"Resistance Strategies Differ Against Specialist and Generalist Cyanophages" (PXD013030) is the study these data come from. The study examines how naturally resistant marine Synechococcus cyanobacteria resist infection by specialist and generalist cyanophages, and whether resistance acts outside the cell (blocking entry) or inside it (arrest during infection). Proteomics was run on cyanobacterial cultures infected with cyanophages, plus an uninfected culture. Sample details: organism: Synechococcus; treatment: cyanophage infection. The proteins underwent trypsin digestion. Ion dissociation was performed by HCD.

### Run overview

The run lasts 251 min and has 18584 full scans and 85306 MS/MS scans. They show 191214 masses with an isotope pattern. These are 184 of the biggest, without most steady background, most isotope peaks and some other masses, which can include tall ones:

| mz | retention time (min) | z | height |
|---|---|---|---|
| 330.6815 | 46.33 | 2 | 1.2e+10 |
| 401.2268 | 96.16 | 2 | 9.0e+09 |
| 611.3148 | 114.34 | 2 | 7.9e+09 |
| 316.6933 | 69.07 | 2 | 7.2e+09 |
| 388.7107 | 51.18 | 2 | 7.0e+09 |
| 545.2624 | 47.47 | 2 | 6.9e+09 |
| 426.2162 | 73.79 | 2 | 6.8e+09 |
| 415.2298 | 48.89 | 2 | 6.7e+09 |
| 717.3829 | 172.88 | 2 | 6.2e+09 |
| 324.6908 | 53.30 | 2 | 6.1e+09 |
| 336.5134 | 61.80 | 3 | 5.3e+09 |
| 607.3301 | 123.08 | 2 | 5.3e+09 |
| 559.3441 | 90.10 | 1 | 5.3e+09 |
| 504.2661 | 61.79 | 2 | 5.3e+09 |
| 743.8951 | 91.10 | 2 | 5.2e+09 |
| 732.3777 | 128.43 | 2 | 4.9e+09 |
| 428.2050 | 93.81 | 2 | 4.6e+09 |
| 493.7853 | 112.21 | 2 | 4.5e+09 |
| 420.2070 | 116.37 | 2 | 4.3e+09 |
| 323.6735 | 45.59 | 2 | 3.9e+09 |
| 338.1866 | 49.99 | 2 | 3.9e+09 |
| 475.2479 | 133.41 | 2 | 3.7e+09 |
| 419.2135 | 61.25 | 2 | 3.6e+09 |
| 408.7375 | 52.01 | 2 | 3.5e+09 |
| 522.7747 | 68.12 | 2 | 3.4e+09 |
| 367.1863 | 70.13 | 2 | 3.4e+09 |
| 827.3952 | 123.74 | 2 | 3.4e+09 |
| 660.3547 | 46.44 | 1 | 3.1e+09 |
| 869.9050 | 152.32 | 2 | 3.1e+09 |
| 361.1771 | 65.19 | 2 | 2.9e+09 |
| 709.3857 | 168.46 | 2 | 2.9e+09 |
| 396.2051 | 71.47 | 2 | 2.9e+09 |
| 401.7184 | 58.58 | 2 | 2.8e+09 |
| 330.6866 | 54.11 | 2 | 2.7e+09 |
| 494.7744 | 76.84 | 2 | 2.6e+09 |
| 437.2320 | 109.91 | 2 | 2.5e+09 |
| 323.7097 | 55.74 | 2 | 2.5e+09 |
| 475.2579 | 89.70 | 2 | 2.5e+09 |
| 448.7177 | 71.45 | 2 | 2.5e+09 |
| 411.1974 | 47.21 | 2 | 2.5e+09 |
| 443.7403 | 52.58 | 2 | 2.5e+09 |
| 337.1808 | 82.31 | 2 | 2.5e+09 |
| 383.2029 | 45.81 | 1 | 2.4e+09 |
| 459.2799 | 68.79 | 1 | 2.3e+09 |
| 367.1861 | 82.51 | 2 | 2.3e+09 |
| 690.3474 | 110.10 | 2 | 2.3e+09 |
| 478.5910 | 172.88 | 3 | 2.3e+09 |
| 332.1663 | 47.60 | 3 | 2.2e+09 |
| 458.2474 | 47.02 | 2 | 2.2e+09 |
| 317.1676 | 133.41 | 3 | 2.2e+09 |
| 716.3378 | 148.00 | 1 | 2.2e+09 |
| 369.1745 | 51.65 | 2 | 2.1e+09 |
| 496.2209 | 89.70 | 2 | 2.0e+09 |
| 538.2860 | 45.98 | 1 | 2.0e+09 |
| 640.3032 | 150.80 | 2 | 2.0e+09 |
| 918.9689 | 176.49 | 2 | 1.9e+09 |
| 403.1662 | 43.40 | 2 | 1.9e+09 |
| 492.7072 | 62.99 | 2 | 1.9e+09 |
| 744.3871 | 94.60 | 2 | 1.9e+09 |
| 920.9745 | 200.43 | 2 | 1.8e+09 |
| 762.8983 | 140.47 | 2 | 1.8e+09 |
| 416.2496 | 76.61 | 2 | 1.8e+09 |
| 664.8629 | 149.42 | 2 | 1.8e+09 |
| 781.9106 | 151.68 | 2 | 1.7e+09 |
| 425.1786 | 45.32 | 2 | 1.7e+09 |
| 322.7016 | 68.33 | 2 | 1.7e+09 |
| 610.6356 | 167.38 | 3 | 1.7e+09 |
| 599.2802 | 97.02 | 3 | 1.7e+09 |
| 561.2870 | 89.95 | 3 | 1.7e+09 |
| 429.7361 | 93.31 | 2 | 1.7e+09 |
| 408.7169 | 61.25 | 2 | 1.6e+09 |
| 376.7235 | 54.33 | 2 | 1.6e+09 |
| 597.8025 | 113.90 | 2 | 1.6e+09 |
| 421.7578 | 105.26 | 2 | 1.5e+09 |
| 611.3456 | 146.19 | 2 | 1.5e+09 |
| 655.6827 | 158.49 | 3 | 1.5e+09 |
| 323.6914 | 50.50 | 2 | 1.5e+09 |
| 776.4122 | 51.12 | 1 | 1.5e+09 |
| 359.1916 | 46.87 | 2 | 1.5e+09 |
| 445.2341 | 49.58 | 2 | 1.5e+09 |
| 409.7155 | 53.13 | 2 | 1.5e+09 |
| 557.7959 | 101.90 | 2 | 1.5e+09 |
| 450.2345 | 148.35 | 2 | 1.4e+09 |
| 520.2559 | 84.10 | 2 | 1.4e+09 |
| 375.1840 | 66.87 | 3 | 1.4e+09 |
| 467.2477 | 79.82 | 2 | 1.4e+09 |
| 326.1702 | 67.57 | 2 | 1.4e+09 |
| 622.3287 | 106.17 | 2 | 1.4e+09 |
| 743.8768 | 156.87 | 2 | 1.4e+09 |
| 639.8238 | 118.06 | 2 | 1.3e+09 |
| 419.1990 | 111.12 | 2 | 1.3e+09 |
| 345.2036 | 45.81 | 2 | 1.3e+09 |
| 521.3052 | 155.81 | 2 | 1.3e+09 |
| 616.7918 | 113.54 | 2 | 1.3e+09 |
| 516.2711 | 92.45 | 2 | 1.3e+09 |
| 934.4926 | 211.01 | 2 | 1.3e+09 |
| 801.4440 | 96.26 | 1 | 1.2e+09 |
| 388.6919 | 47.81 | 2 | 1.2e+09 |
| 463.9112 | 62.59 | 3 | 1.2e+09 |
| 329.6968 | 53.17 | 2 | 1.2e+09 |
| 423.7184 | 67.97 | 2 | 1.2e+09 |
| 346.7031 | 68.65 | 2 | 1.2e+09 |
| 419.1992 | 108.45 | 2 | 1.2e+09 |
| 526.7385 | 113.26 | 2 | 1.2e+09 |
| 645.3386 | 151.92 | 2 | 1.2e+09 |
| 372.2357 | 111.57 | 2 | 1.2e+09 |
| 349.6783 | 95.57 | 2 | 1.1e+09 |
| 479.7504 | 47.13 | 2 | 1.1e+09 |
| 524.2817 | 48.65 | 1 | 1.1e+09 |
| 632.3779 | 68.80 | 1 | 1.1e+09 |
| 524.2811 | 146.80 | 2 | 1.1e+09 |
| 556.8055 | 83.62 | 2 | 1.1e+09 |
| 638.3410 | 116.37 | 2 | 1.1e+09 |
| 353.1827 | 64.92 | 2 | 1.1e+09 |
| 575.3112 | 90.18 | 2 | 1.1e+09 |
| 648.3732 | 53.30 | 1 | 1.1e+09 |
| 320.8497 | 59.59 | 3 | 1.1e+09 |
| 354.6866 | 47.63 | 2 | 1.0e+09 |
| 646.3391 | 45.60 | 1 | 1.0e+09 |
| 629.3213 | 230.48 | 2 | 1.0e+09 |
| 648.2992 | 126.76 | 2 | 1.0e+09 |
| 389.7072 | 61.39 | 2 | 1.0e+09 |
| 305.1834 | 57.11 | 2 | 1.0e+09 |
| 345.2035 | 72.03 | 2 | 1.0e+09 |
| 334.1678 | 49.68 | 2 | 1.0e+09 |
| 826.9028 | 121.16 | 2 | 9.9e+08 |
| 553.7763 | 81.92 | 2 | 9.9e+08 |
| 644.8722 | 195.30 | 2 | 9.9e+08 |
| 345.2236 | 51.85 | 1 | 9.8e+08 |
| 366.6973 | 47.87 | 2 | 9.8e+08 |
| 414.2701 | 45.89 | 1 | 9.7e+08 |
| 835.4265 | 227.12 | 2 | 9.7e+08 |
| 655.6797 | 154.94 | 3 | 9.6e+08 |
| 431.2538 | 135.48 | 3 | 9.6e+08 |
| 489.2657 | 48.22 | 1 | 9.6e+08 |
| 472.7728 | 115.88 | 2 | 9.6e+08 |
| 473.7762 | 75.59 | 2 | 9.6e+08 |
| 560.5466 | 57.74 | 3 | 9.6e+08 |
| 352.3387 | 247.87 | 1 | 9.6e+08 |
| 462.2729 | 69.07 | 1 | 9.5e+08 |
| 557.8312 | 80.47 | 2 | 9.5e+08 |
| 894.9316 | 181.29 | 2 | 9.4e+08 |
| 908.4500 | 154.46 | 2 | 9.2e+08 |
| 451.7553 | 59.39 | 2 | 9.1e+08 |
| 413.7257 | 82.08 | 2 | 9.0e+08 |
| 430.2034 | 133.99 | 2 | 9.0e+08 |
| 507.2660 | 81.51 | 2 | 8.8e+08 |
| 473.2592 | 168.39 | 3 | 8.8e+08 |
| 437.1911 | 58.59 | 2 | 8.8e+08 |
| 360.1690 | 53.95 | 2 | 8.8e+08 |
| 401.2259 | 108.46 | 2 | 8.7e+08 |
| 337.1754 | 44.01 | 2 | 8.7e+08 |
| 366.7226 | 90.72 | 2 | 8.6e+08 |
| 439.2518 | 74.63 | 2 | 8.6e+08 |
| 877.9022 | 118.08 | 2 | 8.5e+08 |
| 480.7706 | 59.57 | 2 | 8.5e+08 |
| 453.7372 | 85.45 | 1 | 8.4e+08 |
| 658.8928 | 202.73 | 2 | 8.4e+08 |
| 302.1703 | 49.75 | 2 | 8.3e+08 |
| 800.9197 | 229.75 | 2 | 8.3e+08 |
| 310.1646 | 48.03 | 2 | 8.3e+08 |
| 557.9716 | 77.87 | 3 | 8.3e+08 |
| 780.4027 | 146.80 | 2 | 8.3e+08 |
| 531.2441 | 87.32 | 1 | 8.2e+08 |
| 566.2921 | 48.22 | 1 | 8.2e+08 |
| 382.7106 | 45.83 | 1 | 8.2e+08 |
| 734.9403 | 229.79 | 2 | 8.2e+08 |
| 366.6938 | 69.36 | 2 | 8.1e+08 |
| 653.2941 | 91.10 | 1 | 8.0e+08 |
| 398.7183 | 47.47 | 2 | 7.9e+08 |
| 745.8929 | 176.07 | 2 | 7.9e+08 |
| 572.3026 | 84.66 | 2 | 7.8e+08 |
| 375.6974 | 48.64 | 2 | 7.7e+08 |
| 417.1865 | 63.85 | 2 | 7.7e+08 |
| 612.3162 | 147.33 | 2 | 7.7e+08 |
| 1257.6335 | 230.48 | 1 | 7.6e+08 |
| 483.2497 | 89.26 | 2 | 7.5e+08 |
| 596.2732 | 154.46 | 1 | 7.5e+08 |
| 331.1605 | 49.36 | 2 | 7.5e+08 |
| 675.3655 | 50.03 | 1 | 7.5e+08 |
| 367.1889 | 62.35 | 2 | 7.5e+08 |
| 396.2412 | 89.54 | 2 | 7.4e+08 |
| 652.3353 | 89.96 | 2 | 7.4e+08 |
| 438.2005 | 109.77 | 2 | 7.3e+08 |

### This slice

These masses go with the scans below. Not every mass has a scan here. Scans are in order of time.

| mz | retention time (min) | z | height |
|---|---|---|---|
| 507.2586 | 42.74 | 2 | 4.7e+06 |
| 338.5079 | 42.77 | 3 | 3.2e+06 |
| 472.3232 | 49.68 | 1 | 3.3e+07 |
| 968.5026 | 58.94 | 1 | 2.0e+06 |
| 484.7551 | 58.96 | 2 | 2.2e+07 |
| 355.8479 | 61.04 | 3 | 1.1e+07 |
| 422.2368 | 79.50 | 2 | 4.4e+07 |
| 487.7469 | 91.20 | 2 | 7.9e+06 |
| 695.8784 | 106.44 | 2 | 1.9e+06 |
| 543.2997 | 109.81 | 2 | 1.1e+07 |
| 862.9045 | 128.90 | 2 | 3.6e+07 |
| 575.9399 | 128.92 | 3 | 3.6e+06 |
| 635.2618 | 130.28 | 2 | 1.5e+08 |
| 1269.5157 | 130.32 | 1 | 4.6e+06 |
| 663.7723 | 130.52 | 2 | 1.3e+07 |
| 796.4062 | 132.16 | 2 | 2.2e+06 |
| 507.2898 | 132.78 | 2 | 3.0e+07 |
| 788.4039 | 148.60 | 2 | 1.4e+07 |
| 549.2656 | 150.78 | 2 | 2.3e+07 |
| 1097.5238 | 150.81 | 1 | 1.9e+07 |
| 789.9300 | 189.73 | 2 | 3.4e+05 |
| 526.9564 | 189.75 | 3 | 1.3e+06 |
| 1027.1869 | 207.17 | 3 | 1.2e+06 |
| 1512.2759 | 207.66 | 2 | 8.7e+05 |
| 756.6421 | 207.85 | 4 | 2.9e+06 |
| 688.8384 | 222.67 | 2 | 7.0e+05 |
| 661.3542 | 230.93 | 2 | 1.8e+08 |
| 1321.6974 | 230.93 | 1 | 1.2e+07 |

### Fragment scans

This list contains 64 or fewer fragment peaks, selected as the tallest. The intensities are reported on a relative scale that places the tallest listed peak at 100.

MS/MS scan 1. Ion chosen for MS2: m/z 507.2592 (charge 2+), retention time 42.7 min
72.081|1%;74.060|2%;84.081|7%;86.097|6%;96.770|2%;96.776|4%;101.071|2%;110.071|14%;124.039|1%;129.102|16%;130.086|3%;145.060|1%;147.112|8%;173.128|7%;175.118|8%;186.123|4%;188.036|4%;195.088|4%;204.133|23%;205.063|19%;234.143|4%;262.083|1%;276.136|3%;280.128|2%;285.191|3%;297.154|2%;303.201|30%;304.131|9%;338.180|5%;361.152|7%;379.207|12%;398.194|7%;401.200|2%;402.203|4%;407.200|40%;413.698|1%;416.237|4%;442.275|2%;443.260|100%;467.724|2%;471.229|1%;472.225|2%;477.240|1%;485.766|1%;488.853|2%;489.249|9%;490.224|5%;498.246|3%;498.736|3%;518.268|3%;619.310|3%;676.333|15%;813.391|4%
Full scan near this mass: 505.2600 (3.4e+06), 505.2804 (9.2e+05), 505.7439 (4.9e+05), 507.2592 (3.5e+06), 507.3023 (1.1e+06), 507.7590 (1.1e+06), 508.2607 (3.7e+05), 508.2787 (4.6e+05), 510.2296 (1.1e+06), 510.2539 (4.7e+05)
Explained peaks: y8 2+ (407.200), y7 (676.333), H immonium (110.071), y1 (175.118), y8-H2O 2+ (398.194), a2 (173.128), b3 (338.180), y8 (813.391), y6 (619.310), p-H2O 2+ (498.246), y5 (518.268), a1 (74.060), Q immonium (101.071), V immonium (72.081)
Peptide call: TVHGTGGQTR, 0.99

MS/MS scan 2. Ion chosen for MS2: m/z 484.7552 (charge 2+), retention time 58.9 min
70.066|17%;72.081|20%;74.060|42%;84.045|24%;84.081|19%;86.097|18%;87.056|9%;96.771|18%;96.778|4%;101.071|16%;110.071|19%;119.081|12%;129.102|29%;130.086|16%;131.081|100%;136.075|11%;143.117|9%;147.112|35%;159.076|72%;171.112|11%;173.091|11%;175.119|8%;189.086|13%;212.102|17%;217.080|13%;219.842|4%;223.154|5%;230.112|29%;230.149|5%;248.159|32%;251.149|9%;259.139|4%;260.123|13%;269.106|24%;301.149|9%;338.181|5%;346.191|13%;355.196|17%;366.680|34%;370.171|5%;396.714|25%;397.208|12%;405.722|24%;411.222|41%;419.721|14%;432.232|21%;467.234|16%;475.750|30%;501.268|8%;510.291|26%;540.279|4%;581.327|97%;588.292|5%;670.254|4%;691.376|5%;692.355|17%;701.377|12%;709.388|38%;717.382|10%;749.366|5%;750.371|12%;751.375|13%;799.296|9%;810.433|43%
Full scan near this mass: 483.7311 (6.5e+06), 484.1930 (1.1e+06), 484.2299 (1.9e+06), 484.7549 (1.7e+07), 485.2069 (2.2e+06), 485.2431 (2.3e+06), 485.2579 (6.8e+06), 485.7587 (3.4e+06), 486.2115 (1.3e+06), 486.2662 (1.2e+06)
Explained peaks: a2 (131.081), y5 (581.327), b2 (159.076), y7 (810.433), T immonium (74.060), y3 (411.222), y6 (709.388), y1 (147.112), y2 (248.159), p-H2O 2+ (475.750), internal TQ (230.112), y1-H2O (129.102), y4 (510.291), y7-H2O 2+ (396.714), y7 2+ (405.722), Q-NH3 immonium (84.045), y8-H2O 2+ (432.232), V immonium (72.081), K-NH3 immonium (84.081), y6 2+ (355.196), internal TQ-H2O (212.102), y6-NH3 (692.355), y1-NH3 (130.086), Q immonium (101.071), b3 (260.123), y6-H2O 2+ (346.191), y7-NH3 2+ (397.208), internal AV (171.112), Y immonium (136.075), internal AT (173.091), internal AV-CO (143.117), internal ATQ (301.149), y6-H2O (691.376), b4-H2O (370.171), y2-H2O (230.149), b6-H2O (540.279)
Peptide call: SATQAVYTK, 0.99

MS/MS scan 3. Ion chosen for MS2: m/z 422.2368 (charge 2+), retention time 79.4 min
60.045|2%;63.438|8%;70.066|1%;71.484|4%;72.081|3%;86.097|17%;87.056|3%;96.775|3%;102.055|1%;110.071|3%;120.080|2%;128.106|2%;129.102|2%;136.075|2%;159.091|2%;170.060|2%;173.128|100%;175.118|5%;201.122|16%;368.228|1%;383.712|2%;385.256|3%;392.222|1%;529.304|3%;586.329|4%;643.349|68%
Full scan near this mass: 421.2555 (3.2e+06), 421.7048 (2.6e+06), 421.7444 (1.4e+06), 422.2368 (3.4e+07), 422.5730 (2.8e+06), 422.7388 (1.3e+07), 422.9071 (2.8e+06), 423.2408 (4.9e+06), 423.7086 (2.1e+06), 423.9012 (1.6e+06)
Explained peaks: a2 (173.128), y7 (643.349), L/I immonium (86.097), b2 (201.122), y1 (175.118), y6 (586.329), y3 (385.256), y5 (529.304), a1 (60.045), P immonium (70.066), y3-NH3 (368.228)
Peptide call: SIGGGSPLR, 0.99

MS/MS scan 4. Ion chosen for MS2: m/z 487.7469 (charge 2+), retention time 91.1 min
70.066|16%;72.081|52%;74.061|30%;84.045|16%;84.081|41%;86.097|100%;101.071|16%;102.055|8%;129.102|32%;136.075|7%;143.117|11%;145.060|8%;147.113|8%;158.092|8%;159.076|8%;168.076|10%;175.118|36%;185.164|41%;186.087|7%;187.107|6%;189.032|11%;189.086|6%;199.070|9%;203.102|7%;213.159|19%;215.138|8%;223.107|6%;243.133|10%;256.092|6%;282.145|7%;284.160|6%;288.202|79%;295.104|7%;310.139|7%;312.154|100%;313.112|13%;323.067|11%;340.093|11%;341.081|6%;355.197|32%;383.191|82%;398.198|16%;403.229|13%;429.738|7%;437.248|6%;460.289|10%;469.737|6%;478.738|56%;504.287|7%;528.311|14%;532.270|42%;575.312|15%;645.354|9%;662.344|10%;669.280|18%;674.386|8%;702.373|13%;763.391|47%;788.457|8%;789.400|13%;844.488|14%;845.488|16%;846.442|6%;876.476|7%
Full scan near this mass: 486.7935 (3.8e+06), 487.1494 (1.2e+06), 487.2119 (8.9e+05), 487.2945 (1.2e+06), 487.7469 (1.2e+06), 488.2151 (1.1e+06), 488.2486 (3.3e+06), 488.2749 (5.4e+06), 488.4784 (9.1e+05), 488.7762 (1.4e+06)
Explained peaks: L/I immonium (86.097), y2 (288.202), p-H2O 2+ (478.738), y4 (532.270), y1 (175.118), b7-H2O (669.280), a1 (101.071), E-H2O immonium (84.045), b4-NH3 (313.112), y3 (403.229), y6 (702.373), y7 (789.400), b2-H2O (168.076), y5 (645.354), a2 (158.092), E immonium (102.055), b2 (186.087), b3-NH3 (256.092)
Peptide call: QGSGIEDLR, 0.99

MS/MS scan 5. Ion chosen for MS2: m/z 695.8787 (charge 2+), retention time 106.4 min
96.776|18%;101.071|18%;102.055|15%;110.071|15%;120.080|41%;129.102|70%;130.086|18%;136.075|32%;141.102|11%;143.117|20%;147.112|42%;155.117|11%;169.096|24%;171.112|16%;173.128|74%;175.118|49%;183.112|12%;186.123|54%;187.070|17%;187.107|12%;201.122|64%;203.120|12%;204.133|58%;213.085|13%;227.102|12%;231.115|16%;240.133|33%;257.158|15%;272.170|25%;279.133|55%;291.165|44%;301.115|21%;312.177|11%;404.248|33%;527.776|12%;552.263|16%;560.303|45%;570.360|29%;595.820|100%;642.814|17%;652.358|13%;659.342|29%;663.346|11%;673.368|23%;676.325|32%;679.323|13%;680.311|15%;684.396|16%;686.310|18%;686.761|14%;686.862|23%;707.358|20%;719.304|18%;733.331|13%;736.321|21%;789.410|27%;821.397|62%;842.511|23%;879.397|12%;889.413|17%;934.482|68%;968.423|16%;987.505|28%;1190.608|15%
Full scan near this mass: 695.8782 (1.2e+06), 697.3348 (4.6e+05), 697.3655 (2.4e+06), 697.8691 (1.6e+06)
Explained peaks: y11 2+ (595.820), a2 (173.128), y1-H2O (129.102), y9 (934.482), b2 (201.122), y8 (821.397), y2 (204.133), y2-H2O (186.123), y10 2+ (560.303), y3 (291.165), y1 (147.112), y4 (404.248), b5 (570.360), b9 (987.505), y7 (707.358), y1-NH3 (130.086), b6 (684.396), internal AK(cam) (257.158), y12 2+ (652.358), b2-H2O (183.112), y2-NH3 (187.107)
Peptide call: SLAK(cam)LNTSDLSGK, 0.90

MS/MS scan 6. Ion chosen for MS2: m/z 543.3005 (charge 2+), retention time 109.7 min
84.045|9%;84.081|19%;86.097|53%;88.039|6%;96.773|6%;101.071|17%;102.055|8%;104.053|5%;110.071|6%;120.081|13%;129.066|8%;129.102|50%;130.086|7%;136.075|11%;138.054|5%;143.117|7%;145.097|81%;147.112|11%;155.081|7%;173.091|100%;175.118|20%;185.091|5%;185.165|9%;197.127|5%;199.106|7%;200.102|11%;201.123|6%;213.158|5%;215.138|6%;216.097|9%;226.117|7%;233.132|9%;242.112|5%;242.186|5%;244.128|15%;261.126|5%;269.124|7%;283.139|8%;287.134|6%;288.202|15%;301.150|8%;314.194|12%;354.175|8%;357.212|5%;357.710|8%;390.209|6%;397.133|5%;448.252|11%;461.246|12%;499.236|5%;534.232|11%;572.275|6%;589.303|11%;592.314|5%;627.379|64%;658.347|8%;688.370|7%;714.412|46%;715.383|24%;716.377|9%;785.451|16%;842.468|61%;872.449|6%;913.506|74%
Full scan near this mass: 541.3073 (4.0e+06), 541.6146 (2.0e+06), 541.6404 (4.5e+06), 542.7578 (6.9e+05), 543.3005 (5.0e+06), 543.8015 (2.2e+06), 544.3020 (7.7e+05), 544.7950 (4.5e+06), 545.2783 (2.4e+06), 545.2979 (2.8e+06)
Explained peaks: b2 (173.091), a2 (145.097), y9 (913.506), y5 (627.379), y8 (842.468), L/I immonium (86.097), y6 (714.412), y1 (175.118), internal AG-CO (101.071), y7 (785.451), b3 (244.128), y2 (288.202), y5 2+ (314.194), internal AAG (200.102), y9-H2O 2+ (448.252), E-H2O immonium (84.045), internal GAS (216.097), E immonium (102.055), internal AG (129.066), b4 (301.150), b4-H2O (283.139), b5-H2O (354.175), y6 2+ (357.710), b3-H2O (226.117), b2-H2O (155.081), internal AGAS (287.134), internal SP (185.091)
Peptide call: TAAGASPIELR, 0.99

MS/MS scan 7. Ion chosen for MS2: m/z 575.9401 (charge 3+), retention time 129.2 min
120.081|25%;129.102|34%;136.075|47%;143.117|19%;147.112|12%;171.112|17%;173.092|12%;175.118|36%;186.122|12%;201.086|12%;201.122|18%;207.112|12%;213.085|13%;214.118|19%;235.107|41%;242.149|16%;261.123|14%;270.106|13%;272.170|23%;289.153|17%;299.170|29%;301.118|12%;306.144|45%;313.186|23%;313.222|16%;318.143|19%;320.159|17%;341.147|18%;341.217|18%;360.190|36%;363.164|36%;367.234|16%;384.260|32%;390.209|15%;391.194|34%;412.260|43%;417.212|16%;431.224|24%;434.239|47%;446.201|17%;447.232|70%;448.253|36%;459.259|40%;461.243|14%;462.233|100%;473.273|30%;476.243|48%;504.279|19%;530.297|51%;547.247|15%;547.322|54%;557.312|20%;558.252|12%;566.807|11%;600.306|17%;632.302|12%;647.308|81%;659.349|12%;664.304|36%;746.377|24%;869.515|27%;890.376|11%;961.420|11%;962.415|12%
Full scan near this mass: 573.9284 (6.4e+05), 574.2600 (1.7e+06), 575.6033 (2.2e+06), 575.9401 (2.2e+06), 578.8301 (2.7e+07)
Explained peaks: b4 (462.233), y7 (647.308), y5 (447.232), a4 (434.239), y1 (175.118), internal NFT (363.164), F immonium (120.081), y8 (746.377), b2 (214.118), internal AVA (242.149), y4 (390.209), a2 (186.122), b9-NH3 (962.415), b9-H2O (961.420)
Peptide call: VNFTTDETAVAEGGSAR isolated at M+1, 0.90

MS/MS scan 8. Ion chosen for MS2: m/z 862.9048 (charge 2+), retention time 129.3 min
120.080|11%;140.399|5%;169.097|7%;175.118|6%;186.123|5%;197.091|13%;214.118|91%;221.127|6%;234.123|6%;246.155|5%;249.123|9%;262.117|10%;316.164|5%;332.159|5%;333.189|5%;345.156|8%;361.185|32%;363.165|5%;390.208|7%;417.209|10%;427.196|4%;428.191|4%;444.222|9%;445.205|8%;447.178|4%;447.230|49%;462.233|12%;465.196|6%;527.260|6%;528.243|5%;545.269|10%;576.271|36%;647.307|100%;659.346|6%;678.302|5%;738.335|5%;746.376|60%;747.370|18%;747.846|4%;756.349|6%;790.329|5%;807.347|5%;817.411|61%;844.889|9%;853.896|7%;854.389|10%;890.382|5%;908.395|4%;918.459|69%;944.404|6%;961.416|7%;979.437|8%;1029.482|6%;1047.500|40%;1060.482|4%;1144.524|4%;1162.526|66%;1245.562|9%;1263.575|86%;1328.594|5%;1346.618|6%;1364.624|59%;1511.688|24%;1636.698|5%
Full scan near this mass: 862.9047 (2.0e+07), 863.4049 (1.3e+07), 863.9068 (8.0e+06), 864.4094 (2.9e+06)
Explained peaks: y7 (647.307), b2 (214.118), y13 (1263.575), y10 (918.459), y12 (1162.526), y9 (817.411), y8 (746.376), y14 (1364.624), y5 (447.230), y11 (1047.500), y6 (576.271), b3 (361.185), y15 (1511.688), b2-NH3 (197.091), b4 (462.233), F immonium (120.080), internal NF (262.117), b5-H2O (545.269), p-NH3 2+ (854.389), y13-H2O (1245.562), internal FT (249.123), b4-H2O (444.222), b4-NH3 (445.205), b9 (979.437), internal NFT-H2O (345.156), y4 (390.208), p-H2O 2+ (853.896), b9-H2O (961.416), internal FT-CO (221.127), internal FTTD (465.196), internal NF-CO (234.123), y15 2+ (756.349), y11-H2O (1029.482), y1 (175.118), y14-H2O (1346.618), b7 (807.347), y3 (333.189), a2 (186.123), b7-NH3 (790.329), y2 (246.155), b8-H2O (890.382), b6 (678.302), internal NFT (363.165), b8 (908.395), b10-H2O (1060.482), y12-H2O (1144.524)
Peptide call: VNFTTDETAVAEGGSAR, 0.99

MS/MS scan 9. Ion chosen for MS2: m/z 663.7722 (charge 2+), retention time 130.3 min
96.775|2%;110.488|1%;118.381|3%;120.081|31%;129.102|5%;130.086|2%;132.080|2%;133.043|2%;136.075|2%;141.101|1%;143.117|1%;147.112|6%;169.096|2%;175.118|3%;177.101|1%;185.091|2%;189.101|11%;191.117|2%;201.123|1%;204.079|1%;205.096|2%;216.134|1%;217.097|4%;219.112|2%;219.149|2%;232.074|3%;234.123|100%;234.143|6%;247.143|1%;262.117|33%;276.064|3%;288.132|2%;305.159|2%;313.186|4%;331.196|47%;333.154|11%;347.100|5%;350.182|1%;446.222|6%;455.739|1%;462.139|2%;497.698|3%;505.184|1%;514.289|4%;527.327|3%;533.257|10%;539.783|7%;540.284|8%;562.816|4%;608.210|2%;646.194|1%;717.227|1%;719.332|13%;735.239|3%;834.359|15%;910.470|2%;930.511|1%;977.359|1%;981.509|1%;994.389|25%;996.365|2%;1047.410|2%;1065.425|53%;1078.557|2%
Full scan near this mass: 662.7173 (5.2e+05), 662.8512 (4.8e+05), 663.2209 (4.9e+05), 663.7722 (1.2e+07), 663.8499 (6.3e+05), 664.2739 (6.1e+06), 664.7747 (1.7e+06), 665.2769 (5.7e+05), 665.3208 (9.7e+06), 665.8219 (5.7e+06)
Explained peaks: a2 (234.123), y9 (1065.425), y3 (331.196), b2 (262.117), F immonium (120.081), y8 (994.389), y7 (834.359), y6 (719.332), b3 (333.154), y5 (533.257), y1 (147.112), y4 (446.222), y2 (234.143), internal AC(cam)D (347.100), y1-H2O (129.102), y3-H2O (313.186), internal C(cam)D (276.064), internal AC(cam) (232.074), y8 2+ (497.698), b5 (608.210), internal C(cam)DW (462.139), internal FA-CO (191.117), y1-NH3 (130.086), internal FA (219.112), C(cam) immonium (133.043), a3 (305.159), y9-H2O (1047.410), internal PS (185.091), y8-NH3 (977.359), internal AC(cam)-CO (204.079), y2-H2O (216.134)
Peptide call: (cam)-GFAC(cam)DWSDPSK, 0.65

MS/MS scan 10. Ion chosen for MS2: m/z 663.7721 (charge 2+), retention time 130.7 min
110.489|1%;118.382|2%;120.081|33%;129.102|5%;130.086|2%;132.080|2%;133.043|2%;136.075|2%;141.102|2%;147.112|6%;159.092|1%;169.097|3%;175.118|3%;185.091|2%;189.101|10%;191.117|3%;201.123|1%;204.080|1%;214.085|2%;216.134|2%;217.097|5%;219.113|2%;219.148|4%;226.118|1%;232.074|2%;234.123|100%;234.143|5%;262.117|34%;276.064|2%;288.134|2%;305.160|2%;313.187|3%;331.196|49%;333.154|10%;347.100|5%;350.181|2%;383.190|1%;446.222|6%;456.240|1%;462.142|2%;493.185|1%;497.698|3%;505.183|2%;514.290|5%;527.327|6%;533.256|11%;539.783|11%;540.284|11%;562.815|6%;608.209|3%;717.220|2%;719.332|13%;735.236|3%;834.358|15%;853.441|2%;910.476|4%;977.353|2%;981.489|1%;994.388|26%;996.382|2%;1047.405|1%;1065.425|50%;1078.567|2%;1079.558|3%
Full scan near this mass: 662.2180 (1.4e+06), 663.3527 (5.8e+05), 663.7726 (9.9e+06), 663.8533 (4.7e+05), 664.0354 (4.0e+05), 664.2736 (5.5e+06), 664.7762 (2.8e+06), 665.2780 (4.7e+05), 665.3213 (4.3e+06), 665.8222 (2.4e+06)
Explained peaks: a2 (234.123), y9 (1065.425), y3 (331.196), b2 (262.117), F immonium (120.081), y8 (994.388), y7 (834.358), y6 (719.332), y5 (533.256), b3 (333.154), y4 (446.222), y1 (147.112), y2 (234.143), internal AC(cam)D (347.100), y1-H2O (129.102), y8 2+ (497.698), y3-H2O (313.187), b5 (608.209), internal FA-CO (191.117), internal AC(cam) (232.074), internal C(cam)D (276.064), internal FA (219.113), C(cam) immonium (133.043), y1-NH3 (130.086), a3 (305.160), internal C(cam)DW (462.142), y2-H2O (216.134), y8-NH3 (977.353), internal PS (185.091), b4 (493.185), W immonium (159.092), internal AC(cam)-CO (204.080), y9-H2O (1047.405)
Peptide call: (cam)-GFAC(cam)DWSDPSK, 0.65

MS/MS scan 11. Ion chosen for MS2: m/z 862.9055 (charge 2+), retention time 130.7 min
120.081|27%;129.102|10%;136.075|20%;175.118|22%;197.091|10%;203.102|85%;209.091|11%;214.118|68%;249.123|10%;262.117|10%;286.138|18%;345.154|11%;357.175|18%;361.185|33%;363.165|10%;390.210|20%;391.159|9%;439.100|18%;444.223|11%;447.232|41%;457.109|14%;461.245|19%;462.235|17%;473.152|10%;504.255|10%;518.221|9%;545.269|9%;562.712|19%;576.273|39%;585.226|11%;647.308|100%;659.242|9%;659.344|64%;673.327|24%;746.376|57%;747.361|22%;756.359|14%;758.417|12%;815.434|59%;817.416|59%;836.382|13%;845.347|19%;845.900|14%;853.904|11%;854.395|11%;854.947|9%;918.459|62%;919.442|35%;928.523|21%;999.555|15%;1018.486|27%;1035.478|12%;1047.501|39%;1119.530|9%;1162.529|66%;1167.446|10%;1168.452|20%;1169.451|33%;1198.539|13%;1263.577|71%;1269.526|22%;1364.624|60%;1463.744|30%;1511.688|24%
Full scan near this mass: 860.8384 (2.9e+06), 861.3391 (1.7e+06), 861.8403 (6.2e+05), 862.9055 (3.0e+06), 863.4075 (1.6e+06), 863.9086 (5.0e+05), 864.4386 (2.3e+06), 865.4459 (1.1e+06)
The same precursor as scan 8. The peaks in common include scan 8's y8, y9, y10, y11, y12, y13, y14 and y15.
Explained peaks: y7 (647.308), internal TT (203.102), y13 (1263.577), b2 (214.118), y12 (1162.529), y10 (918.459), y14 (1364.624), y9 (817.416), y8 (746.376), y5 (447.232), y6 (576.273), y11 (1047.501), b3 (361.185), F immonium (120.081), y15 (1511.688), y1 (175.118), y4 (390.210), internal VAEG (357.175), b4 (462.235), b4-H2O (444.223), internal NFT-H2O (345.154), p-NH3 2+ (854.395), p-H2O 2+ (853.904), internal FT (249.123), b2-NH3 (197.091), internal NF (262.117), internal NFT (363.165), b5-H2O (545.269)
Peptide call: VNFTTDETAVAEGGSAR, 0.99

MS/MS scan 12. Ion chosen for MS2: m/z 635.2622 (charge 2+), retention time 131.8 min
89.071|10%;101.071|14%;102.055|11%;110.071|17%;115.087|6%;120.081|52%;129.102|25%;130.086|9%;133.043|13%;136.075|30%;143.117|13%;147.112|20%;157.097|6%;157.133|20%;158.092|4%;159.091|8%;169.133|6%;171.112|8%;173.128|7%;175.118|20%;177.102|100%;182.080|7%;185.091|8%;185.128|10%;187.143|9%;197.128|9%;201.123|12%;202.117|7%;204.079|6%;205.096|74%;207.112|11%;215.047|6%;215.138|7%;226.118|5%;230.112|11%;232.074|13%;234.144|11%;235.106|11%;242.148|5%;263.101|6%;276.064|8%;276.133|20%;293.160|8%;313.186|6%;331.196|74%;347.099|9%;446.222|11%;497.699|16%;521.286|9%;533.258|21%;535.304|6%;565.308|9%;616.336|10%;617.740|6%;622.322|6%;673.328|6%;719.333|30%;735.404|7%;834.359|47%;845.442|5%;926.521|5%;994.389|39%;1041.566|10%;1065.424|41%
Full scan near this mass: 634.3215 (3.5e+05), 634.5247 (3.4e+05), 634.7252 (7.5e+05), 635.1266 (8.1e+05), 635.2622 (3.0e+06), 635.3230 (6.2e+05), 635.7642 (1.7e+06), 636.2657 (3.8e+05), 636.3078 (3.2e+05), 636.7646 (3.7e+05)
Explained peaks: a2 (177.102), y3 (331.196), b2 (205.096), F immonium (120.081), y7 (834.359), y9 (1065.424), y8 (994.389), y6 (719.333), y1-H2O (129.102), y5 (533.258), b3 (276.133), y1 (147.112), y8 2+ (497.699), C(cam) immonium (133.043), internal AC(cam) (232.074), y4 (446.222), y2 (234.144), y1-NH3 (130.086), internal AC(cam)D (347.099), internal C(cam)D (276.064), internal PS (185.091), W immonium (159.091), internal AC(cam)-CO (204.079), y3-H2O (313.186), internal PS-CO (157.097)
Peptide call: GFAC(cam)DWSDPSK, 0.99

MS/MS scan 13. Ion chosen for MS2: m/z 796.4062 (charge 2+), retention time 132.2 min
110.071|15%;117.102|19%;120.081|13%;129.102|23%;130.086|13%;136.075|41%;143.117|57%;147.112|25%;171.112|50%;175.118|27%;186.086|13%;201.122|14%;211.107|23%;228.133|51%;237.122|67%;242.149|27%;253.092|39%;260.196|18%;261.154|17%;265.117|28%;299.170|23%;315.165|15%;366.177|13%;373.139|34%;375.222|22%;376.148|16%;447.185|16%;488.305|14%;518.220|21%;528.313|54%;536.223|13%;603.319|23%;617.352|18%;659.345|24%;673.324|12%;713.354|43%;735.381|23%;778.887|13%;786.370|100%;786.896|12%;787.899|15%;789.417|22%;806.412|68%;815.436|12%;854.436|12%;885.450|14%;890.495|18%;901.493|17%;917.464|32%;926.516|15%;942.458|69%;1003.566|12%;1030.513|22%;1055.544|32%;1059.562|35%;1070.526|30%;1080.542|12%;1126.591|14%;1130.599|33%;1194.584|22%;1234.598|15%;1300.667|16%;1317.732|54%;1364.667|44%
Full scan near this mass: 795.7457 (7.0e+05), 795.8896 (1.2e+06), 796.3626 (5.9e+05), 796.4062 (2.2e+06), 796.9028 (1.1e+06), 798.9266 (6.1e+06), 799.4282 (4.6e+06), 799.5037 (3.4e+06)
Explained peaks: b2 (228.133), y13 (1364.667), y10 (1059.562), y11 (1130.599), y1 (147.112), y1-H2O (129.102), b2-NH3 (211.107), y3 (375.222), y5 (617.352), y2 (260.196), y8 (901.493), y13-CH4SO (1300.667), b3 (315.165), y4 (488.305), y1-NH3 (130.086)
Peptide call: VQSM(ox)AGTNAVEIDLK, 0.90

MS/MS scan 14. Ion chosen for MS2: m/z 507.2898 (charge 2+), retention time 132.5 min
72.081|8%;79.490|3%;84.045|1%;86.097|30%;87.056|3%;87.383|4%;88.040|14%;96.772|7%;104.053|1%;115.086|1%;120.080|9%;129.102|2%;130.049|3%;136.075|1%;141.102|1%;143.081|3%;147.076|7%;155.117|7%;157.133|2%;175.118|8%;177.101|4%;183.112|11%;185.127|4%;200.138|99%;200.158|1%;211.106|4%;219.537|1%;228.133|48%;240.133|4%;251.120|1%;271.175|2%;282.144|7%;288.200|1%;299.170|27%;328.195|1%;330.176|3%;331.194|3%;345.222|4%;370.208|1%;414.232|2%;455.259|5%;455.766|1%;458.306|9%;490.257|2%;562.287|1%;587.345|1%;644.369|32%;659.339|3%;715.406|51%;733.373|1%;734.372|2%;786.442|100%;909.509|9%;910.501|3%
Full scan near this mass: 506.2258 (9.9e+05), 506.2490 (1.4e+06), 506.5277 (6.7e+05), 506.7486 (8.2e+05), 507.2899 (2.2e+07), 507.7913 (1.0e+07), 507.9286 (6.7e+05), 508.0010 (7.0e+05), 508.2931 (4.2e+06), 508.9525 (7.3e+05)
Explained peaks: y8 (786.442), a2 (200.138), y7 (715.406), b2 (228.133), y6 (644.369), L/I immonium (86.097), b3 (299.170), y4 (458.306), y1 (175.118), b3-NH3 (282.144), internal LA (185.127), y3 (345.222), b2-NH3 (211.106), internal AA (143.081), a1 (87.056), a3 (271.175), internal LA-CO (157.133), y5 (587.345), E-H2O immonium (84.045), y3-NH3 (328.195), b4 (370.208), y2 (288.200), internal AA-CO (115.086)
Peptide call: NLAAGELGLR, 0.99

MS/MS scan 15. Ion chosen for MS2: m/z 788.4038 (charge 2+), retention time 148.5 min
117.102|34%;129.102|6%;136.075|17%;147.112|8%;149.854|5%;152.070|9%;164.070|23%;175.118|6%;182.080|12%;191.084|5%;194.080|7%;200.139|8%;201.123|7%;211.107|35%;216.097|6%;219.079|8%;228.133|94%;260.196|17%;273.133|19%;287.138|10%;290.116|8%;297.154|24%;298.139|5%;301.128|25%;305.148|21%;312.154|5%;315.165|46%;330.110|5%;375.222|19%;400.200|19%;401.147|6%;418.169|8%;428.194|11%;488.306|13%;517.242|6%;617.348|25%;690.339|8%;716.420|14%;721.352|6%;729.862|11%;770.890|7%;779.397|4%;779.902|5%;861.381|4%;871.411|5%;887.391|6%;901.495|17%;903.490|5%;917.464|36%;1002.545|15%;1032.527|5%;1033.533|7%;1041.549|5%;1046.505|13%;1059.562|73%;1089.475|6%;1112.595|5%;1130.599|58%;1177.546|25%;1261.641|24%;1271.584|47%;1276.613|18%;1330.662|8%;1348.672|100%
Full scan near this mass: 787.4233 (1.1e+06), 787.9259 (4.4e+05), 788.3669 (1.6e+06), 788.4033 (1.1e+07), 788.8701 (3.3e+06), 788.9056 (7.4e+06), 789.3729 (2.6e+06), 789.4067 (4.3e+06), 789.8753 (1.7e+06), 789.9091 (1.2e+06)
Relative to scan 13, the neutral mass is about 16.00 Da lighter. Shared peaks include that scan's y1, y2, y3, y4, y5, y8, y10 and y11. Moved by the same mass: scan 13's y13 to 1348.672.
Explained peaks: y13 (1348.672), b2 (228.133), y10 (1059.562), y11 (1130.599), b3 (315.165), b2-NH3 (211.107), y5 (617.348), y12 (1261.641), b3-H2O (297.154), y3 (375.222), y2 (260.196), y8 (901.495), y9 (1002.545), y6 (716.420), y4 (488.306), b4-H2O (428.194), y14-H2O 2+ (729.862), y1 (147.112), y13-H2O (1330.662), a2 (200.139), internal SMA (290.116), internal SM (219.079), internal QS (216.097), y1-H2O (129.102), b5 (517.242), p-H2O 2+ 13C (779.902), internal SM-CO (191.084), b3-NH3 (298.139), y10-H2O (1041.549), y11-H2O (1112.595), p-H2O 2+ (779.397)
Peptide call: VQSMAGTNAVEIDLK, 0.99

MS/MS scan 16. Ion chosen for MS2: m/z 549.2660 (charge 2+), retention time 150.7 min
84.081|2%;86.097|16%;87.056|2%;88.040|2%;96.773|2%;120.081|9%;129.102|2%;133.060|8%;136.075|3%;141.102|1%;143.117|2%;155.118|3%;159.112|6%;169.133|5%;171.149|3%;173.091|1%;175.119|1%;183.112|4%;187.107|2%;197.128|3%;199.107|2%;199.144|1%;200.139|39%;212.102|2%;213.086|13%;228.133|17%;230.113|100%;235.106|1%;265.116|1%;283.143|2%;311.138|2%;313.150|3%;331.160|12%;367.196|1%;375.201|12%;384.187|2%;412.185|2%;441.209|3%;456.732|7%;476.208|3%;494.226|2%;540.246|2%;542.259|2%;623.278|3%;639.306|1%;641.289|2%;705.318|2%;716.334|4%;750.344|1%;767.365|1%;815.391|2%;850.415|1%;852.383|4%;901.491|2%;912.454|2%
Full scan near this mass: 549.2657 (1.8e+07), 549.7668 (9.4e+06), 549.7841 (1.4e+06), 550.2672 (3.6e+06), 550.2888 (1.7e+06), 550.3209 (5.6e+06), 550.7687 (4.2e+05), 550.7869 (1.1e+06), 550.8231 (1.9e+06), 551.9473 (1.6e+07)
Explained peaks: y2 (230.113), a2 (200.139), b2 (228.133), L/I immonium (86.097), y2-NH3 (213.086), b3 (375.201), y3 (331.160), F immonium (120.081), y1 (133.060), y8-H2O (852.383), Y immonium (136.075), y5-H2O (441.209), y3-H2O (313.150), internal FY-CO (283.143), a1 (87.056), internal FY (311.138), y6-H2O (542.259), y2-H2O (212.102), y4-H2O (384.187), internal TP (199.107), internal FYT (412.185), y7-H2O (705.318), b5 (639.306), internal YT (265.116), b7 (767.365), b7-NH3 (750.344), internal AT (173.091)
Peptide call: NIFYTGATPN, 0.99

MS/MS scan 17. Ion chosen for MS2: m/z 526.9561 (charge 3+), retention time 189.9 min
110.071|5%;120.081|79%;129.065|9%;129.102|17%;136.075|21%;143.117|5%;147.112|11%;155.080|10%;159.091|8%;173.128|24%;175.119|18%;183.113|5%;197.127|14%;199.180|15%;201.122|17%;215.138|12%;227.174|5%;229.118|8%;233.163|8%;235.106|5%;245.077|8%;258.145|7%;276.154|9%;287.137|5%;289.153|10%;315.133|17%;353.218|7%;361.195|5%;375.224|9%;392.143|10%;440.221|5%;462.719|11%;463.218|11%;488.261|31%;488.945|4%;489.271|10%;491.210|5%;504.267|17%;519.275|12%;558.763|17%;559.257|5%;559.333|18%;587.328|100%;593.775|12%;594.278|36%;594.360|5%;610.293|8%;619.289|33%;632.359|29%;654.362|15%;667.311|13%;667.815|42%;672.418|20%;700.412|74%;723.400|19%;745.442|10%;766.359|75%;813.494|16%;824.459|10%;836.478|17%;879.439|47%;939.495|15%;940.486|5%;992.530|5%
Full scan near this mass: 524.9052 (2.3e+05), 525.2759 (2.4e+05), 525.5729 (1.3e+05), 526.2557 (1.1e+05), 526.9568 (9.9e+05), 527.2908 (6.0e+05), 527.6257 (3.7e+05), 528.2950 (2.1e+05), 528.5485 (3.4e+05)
Explained peaks: b5 (587.328), F immonium (120.081), y6 (766.359), b6 (700.412), y7 (879.439), y5 (619.289), b4 (488.261), Y immonium (136.075), a6 (672.418), a5 (559.333), y4 (504.267), y1-H2O (129.102), internal EV-CO (201.122), b7 (813.494), internal IL-CO (199.180), y1 (147.112), internal ILFD (489.271), internal FDE (392.143), y2 (276.154), y3 (375.224), internal EV (229.118), internal DE (245.077), y2-H2O (258.145), internal IL (227.174), y8 (992.530), internal YA (235.106), y7 2+ (440.221), internal FDEV (491.210)
Peptide call: RPYAVILFDEVEK, 0.99

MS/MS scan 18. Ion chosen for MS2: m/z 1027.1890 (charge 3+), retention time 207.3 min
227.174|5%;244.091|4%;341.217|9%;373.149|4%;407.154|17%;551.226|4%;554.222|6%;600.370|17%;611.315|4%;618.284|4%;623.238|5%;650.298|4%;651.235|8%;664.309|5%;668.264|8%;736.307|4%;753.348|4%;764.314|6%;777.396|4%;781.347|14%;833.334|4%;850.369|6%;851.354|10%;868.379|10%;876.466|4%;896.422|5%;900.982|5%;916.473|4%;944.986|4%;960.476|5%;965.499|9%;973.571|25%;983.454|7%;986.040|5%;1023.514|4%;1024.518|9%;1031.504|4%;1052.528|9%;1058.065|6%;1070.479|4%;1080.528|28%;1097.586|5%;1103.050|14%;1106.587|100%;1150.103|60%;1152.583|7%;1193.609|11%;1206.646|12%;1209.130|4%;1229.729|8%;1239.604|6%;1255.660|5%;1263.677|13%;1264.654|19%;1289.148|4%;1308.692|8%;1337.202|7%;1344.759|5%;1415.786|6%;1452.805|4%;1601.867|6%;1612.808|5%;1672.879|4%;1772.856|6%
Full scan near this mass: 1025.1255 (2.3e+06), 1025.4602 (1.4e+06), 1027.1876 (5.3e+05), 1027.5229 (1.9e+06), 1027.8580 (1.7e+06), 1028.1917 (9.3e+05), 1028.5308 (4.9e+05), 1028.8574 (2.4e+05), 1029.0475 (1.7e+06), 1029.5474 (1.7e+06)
Explained peaks: y10 (1263.677), b3 (341.217), y7 (965.499), b8-NH3 (960.476), b5 (664.309), b2 (227.174), b7 (876.466), b6 (777.396), y18 2+ (1023.514)
Peptide call: LINYC(cam)LVTGGTGPLDELAINGQKEVYK(glut), 0.35

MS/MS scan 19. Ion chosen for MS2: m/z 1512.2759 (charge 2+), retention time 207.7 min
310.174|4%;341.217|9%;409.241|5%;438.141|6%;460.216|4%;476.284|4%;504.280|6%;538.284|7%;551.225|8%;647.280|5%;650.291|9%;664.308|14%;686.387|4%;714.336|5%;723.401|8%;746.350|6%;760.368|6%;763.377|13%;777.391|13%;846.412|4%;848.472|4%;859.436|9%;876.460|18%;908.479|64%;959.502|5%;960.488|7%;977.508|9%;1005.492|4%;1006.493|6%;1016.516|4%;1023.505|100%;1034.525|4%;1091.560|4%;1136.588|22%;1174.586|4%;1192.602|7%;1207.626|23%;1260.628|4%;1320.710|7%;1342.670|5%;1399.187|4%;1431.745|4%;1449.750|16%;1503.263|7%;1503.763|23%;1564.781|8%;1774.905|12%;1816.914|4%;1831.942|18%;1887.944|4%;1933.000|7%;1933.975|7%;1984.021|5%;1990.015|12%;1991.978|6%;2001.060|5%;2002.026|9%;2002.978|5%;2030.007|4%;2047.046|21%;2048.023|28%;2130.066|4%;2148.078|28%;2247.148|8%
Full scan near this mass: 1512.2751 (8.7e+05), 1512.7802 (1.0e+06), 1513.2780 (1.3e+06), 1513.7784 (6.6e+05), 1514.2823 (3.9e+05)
Explained peaks: y8 (1023.505), y20 (2148.078), y10 (1207.626), p-NH3 2+ (1503.763), y9 (1136.588), y19 (2047.046), y16 (1831.942), b7 (876.460), y12 (1449.750), b5 (664.308), b6 (777.391), y18 (1990.015), y15 (1774.905), b8 (977.508), b3 (341.217), b7-NH3 (859.436), internal INYC(cam) (551.225), y21 (2247.148), y13 (1564.781), y17 (1933.000), y4 (538.284), y11 (1320.710), b8-NH3 (960.488), p-H2O 2+ (1503.263), b11 (1192.602), b4 (504.280), internal NYC(cam) (438.141), b6-NH3 (760.368), y8-NH3 (1006.493), b19-NH3 (1984.021), y3 (409.241), b8-H2O (959.502), b5-NH3 (647.280), y8-H2O (1005.492), y19-NH3 (2030.007), b17 (1816.914), b11-H2O (1174.586), y20-H2O (2130.066), b9 (1034.525), a7 (848.472), a4 (476.284), b10 (1091.560), b18 (1887.944), b9-H2O (1016.516), y25 2+ (1399.187), y23 2+ (1260.628), y2 (310.174), y12-H2O (1431.745)
Peptide call: LINYC(cam)LVTGGTGPLDELAINGQK(cm)EVYK, 0.70

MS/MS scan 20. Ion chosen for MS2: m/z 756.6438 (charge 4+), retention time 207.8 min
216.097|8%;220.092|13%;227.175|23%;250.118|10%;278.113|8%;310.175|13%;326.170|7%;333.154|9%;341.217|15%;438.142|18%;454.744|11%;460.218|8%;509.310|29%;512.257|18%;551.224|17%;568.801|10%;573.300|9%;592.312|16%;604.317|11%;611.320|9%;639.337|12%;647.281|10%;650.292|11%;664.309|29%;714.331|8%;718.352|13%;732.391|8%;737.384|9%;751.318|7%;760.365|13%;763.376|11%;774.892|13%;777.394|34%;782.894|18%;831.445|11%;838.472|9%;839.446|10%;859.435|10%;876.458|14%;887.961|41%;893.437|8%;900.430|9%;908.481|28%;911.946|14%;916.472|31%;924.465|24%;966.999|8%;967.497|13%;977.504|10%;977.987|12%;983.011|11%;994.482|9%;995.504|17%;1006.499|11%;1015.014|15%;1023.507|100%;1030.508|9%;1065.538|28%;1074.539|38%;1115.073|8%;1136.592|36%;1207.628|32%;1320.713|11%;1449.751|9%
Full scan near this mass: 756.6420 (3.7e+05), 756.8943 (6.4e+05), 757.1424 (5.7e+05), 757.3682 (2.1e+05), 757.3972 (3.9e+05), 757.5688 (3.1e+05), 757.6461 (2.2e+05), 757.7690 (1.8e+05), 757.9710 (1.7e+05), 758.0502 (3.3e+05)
Explained peaks: y8 (1023.507), y15 2+ (887.961), y20 2+ (1074.539), y9 (1136.592), b6 (777.394), y10 (1207.628), y16 2+ (916.472), b5 (664.309), y20-H2O 2+ (1065.538), b2 (227.175), y13 2+ (782.894), internal NYC(cam) (438.142), y8 2+ (512.257), y18 2+ (995.504), internal INYC(cam) (551.224), y15 3+ (592.312), b3 (341.217), y19-H2O 2+ (1015.014), b7 (876.458), y17 2+ 13C (967.497), b6-NH3 (760.365), y2 (310.175), internal PLDELA (639.337), y11 (1320.713), y10 2+ (604.317), internal NY-CO (250.118), b5-NH3 (647.281), b8 (977.504), b7-NH3 (859.435), y9 2+ (568.801), y12 (1449.751), y16 3+ (611.320), internal NY (278.113), y17 2+ (966.999), internal TGG (216.097), y21-H2O 2+ (1115.073), internal PLD (326.170)
Peptide call: LINYC(cam)LVTGGTGPLDELAINGQK(cm)EVYK, 0.35

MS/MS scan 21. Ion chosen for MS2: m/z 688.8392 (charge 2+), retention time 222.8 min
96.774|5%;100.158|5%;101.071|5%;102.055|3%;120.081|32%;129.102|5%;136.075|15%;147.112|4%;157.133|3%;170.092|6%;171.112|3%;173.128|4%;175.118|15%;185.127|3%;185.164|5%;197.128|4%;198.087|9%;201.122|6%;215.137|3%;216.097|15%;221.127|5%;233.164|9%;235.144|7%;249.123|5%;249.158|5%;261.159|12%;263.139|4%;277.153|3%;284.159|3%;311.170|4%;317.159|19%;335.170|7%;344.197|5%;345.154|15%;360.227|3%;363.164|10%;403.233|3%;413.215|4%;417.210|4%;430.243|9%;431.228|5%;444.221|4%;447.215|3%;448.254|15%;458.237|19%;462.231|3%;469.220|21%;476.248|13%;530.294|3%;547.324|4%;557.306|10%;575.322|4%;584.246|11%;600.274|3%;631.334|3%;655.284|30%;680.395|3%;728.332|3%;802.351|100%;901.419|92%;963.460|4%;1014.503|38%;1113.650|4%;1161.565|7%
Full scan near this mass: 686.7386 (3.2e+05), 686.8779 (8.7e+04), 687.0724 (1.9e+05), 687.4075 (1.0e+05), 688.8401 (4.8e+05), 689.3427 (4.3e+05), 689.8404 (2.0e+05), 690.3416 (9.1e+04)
Explained peaks: y6 (802.351), y7 (901.419), y8 (1014.503), F immonium (120.081), y5 (655.284), y3 (469.220), b5-H2O (458.237), b4-H2O (345.154), y1 (175.118), Y immonium (136.075), a5 (448.254), b3 (216.097), b5 (476.248), internal FL (261.159), y4 (584.246), b4 (363.164), b6-H2O (557.306), internal FL-CO (233.164), b3-H2O (198.087), a4 (335.170), y9 (1161.565), internal TF-CO (221.127), internal TF (249.123), a6 (547.324), b6 (575.322), internal FLV (360.227)
Peptide call: GGTFLVFADYMR, 0.99

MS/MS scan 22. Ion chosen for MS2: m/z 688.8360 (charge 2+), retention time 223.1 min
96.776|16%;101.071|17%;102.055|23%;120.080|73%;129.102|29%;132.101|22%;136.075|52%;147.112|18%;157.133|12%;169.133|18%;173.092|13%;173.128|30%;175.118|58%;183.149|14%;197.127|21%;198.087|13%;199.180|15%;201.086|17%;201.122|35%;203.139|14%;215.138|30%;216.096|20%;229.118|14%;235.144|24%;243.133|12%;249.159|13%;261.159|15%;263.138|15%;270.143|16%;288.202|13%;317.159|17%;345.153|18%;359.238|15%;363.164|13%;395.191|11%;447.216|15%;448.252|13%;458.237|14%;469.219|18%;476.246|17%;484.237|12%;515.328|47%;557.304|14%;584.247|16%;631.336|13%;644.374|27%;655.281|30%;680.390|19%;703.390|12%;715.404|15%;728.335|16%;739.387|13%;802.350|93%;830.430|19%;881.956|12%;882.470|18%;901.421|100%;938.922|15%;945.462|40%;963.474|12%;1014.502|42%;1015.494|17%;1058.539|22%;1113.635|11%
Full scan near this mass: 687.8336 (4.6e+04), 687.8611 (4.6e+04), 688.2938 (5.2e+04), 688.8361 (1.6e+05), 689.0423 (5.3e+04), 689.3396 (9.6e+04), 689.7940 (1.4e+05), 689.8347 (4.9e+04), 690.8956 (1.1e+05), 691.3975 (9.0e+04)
The same precursor as scan 21 and at about the same time. Shared peaks include that scan's b5, y1, y3, y4, y5, y6, y7 and y8.
Explained peaks: y7 (901.421), y6 (802.350), F immonium (120.080), y1 (175.118), Y immonium (136.075), y8 (1014.502), y5 (655.281), b3 (216.096), b4-H2O (345.153), y3 (469.219), b5 (476.246), y4 (584.247), internal FL (261.159), b5-H2O (458.237), b6-H2O (557.304), a5 (448.252), b3-H2O (198.087), b4 (363.164)
Peptide call: GGTFLVFADYMR, 0.99

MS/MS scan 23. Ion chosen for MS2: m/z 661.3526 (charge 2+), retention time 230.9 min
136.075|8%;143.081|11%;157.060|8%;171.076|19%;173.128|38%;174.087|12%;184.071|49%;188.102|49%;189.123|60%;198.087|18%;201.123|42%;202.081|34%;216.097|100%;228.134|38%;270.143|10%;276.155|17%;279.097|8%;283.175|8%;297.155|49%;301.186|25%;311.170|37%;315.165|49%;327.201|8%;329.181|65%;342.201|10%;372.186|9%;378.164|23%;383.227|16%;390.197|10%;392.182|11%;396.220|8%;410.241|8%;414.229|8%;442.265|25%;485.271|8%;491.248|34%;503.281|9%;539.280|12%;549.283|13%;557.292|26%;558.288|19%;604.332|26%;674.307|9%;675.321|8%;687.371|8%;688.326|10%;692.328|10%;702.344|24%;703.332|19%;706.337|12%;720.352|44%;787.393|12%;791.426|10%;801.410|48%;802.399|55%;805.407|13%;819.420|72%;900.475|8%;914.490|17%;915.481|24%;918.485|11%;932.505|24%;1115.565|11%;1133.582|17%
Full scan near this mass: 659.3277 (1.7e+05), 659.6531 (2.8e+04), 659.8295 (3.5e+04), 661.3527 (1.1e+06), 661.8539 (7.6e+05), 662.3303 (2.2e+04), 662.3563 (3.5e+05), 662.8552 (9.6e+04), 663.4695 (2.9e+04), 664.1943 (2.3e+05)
Explained peaks: b2 (216.097), b7 (819.420), b3 (329.181), y2 (189.123), b7-NH3 (802.399), internal INS-H2O (297.155), internal INS (315.165), internal NS-H2O (184.071), a2 (188.102), b7-H2O (801.410), b6 (720.352), internal SL (201.123), internal IN (228.134), internal SL-CO (173.128), b3-H2O (311.170), internal NS (202.081), internal LDYV (491.248), b5 (557.292), b4 (442.265), a3 (301.186), b6-H2O (702.344), b8-NH3 (915.481), b8 (932.505), internal DYV (378.164), b6-NH3 (703.332), b2-H2O (198.087), y3 (276.155), b8-H2O (914.490), b10 (1133.582), internal NS-CO (174.087), b5-H2O (539.280), internal LDY (392.182), b10-H2O (1115.565), y4 (390.197), a7 (791.426), internal LLD (342.201), y5 (503.281), y4-H2O (372.186), y5-H2O (485.271), Y immonium (136.075), internal VIN (327.201), internal DY (279.097)
Peptide call: NTLLDYVINSLG, 0.99

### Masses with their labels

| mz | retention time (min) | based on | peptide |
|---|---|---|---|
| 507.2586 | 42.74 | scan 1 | TVHGTGGQTR |
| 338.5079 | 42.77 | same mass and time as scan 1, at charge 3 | TVHGTGGQTR |
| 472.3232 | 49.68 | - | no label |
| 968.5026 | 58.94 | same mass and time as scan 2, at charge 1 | SATQAVYTK |
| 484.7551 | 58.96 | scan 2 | SATQAVYTK |
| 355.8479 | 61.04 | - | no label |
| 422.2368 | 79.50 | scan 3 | SIGGGSPLR |
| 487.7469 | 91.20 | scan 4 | QGSGIEDLR |
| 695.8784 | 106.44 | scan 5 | SLAK(cam)LNTSDLSGK |
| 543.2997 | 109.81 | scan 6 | TAAGASPIELR |
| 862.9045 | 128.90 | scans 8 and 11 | VNFTTDETAVAEGGSAR |
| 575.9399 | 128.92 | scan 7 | VNFTTDETAVAEGGSAR isolated at M+1 |
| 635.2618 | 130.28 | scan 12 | GFAC(cam)DWSDPSK |
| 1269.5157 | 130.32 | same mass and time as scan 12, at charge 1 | GFAC(cam)DWSDPSK |
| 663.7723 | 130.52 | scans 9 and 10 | (cam)-GFAC(cam)DWSDPSK (uncertain) |
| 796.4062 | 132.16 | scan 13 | VQSM(ox)AGTNAVEIDLK |
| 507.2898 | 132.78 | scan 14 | NLAAGELGLR |
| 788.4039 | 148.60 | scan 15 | VQSMAGTNAVEIDLK |
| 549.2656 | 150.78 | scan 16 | NIFYTGATPN |
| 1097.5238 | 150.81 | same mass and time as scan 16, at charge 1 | NIFYTGATPN |
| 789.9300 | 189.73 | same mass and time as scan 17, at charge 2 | RPYAVILFDEVEK |
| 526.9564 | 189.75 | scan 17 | RPYAVILFDEVEK |
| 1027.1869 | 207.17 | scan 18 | LINYC(cam)LVTGGTGPLDELAINGQKEVYK(glut) (only a guess) |
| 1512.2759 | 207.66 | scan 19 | LINYC(cam)LVTGGTGPLDELAINGQK(cm)EVYK (uncertain) |
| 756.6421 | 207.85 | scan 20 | LINYC(cam)LVTGGTGPLDELAINGQK(cm)EVYK (only a guess) |
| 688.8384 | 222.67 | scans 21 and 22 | GGTFLVFADYMR |
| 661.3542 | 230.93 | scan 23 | NTLLDYVINSLG |
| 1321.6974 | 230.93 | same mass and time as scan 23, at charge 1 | NTLLDYVINSLG |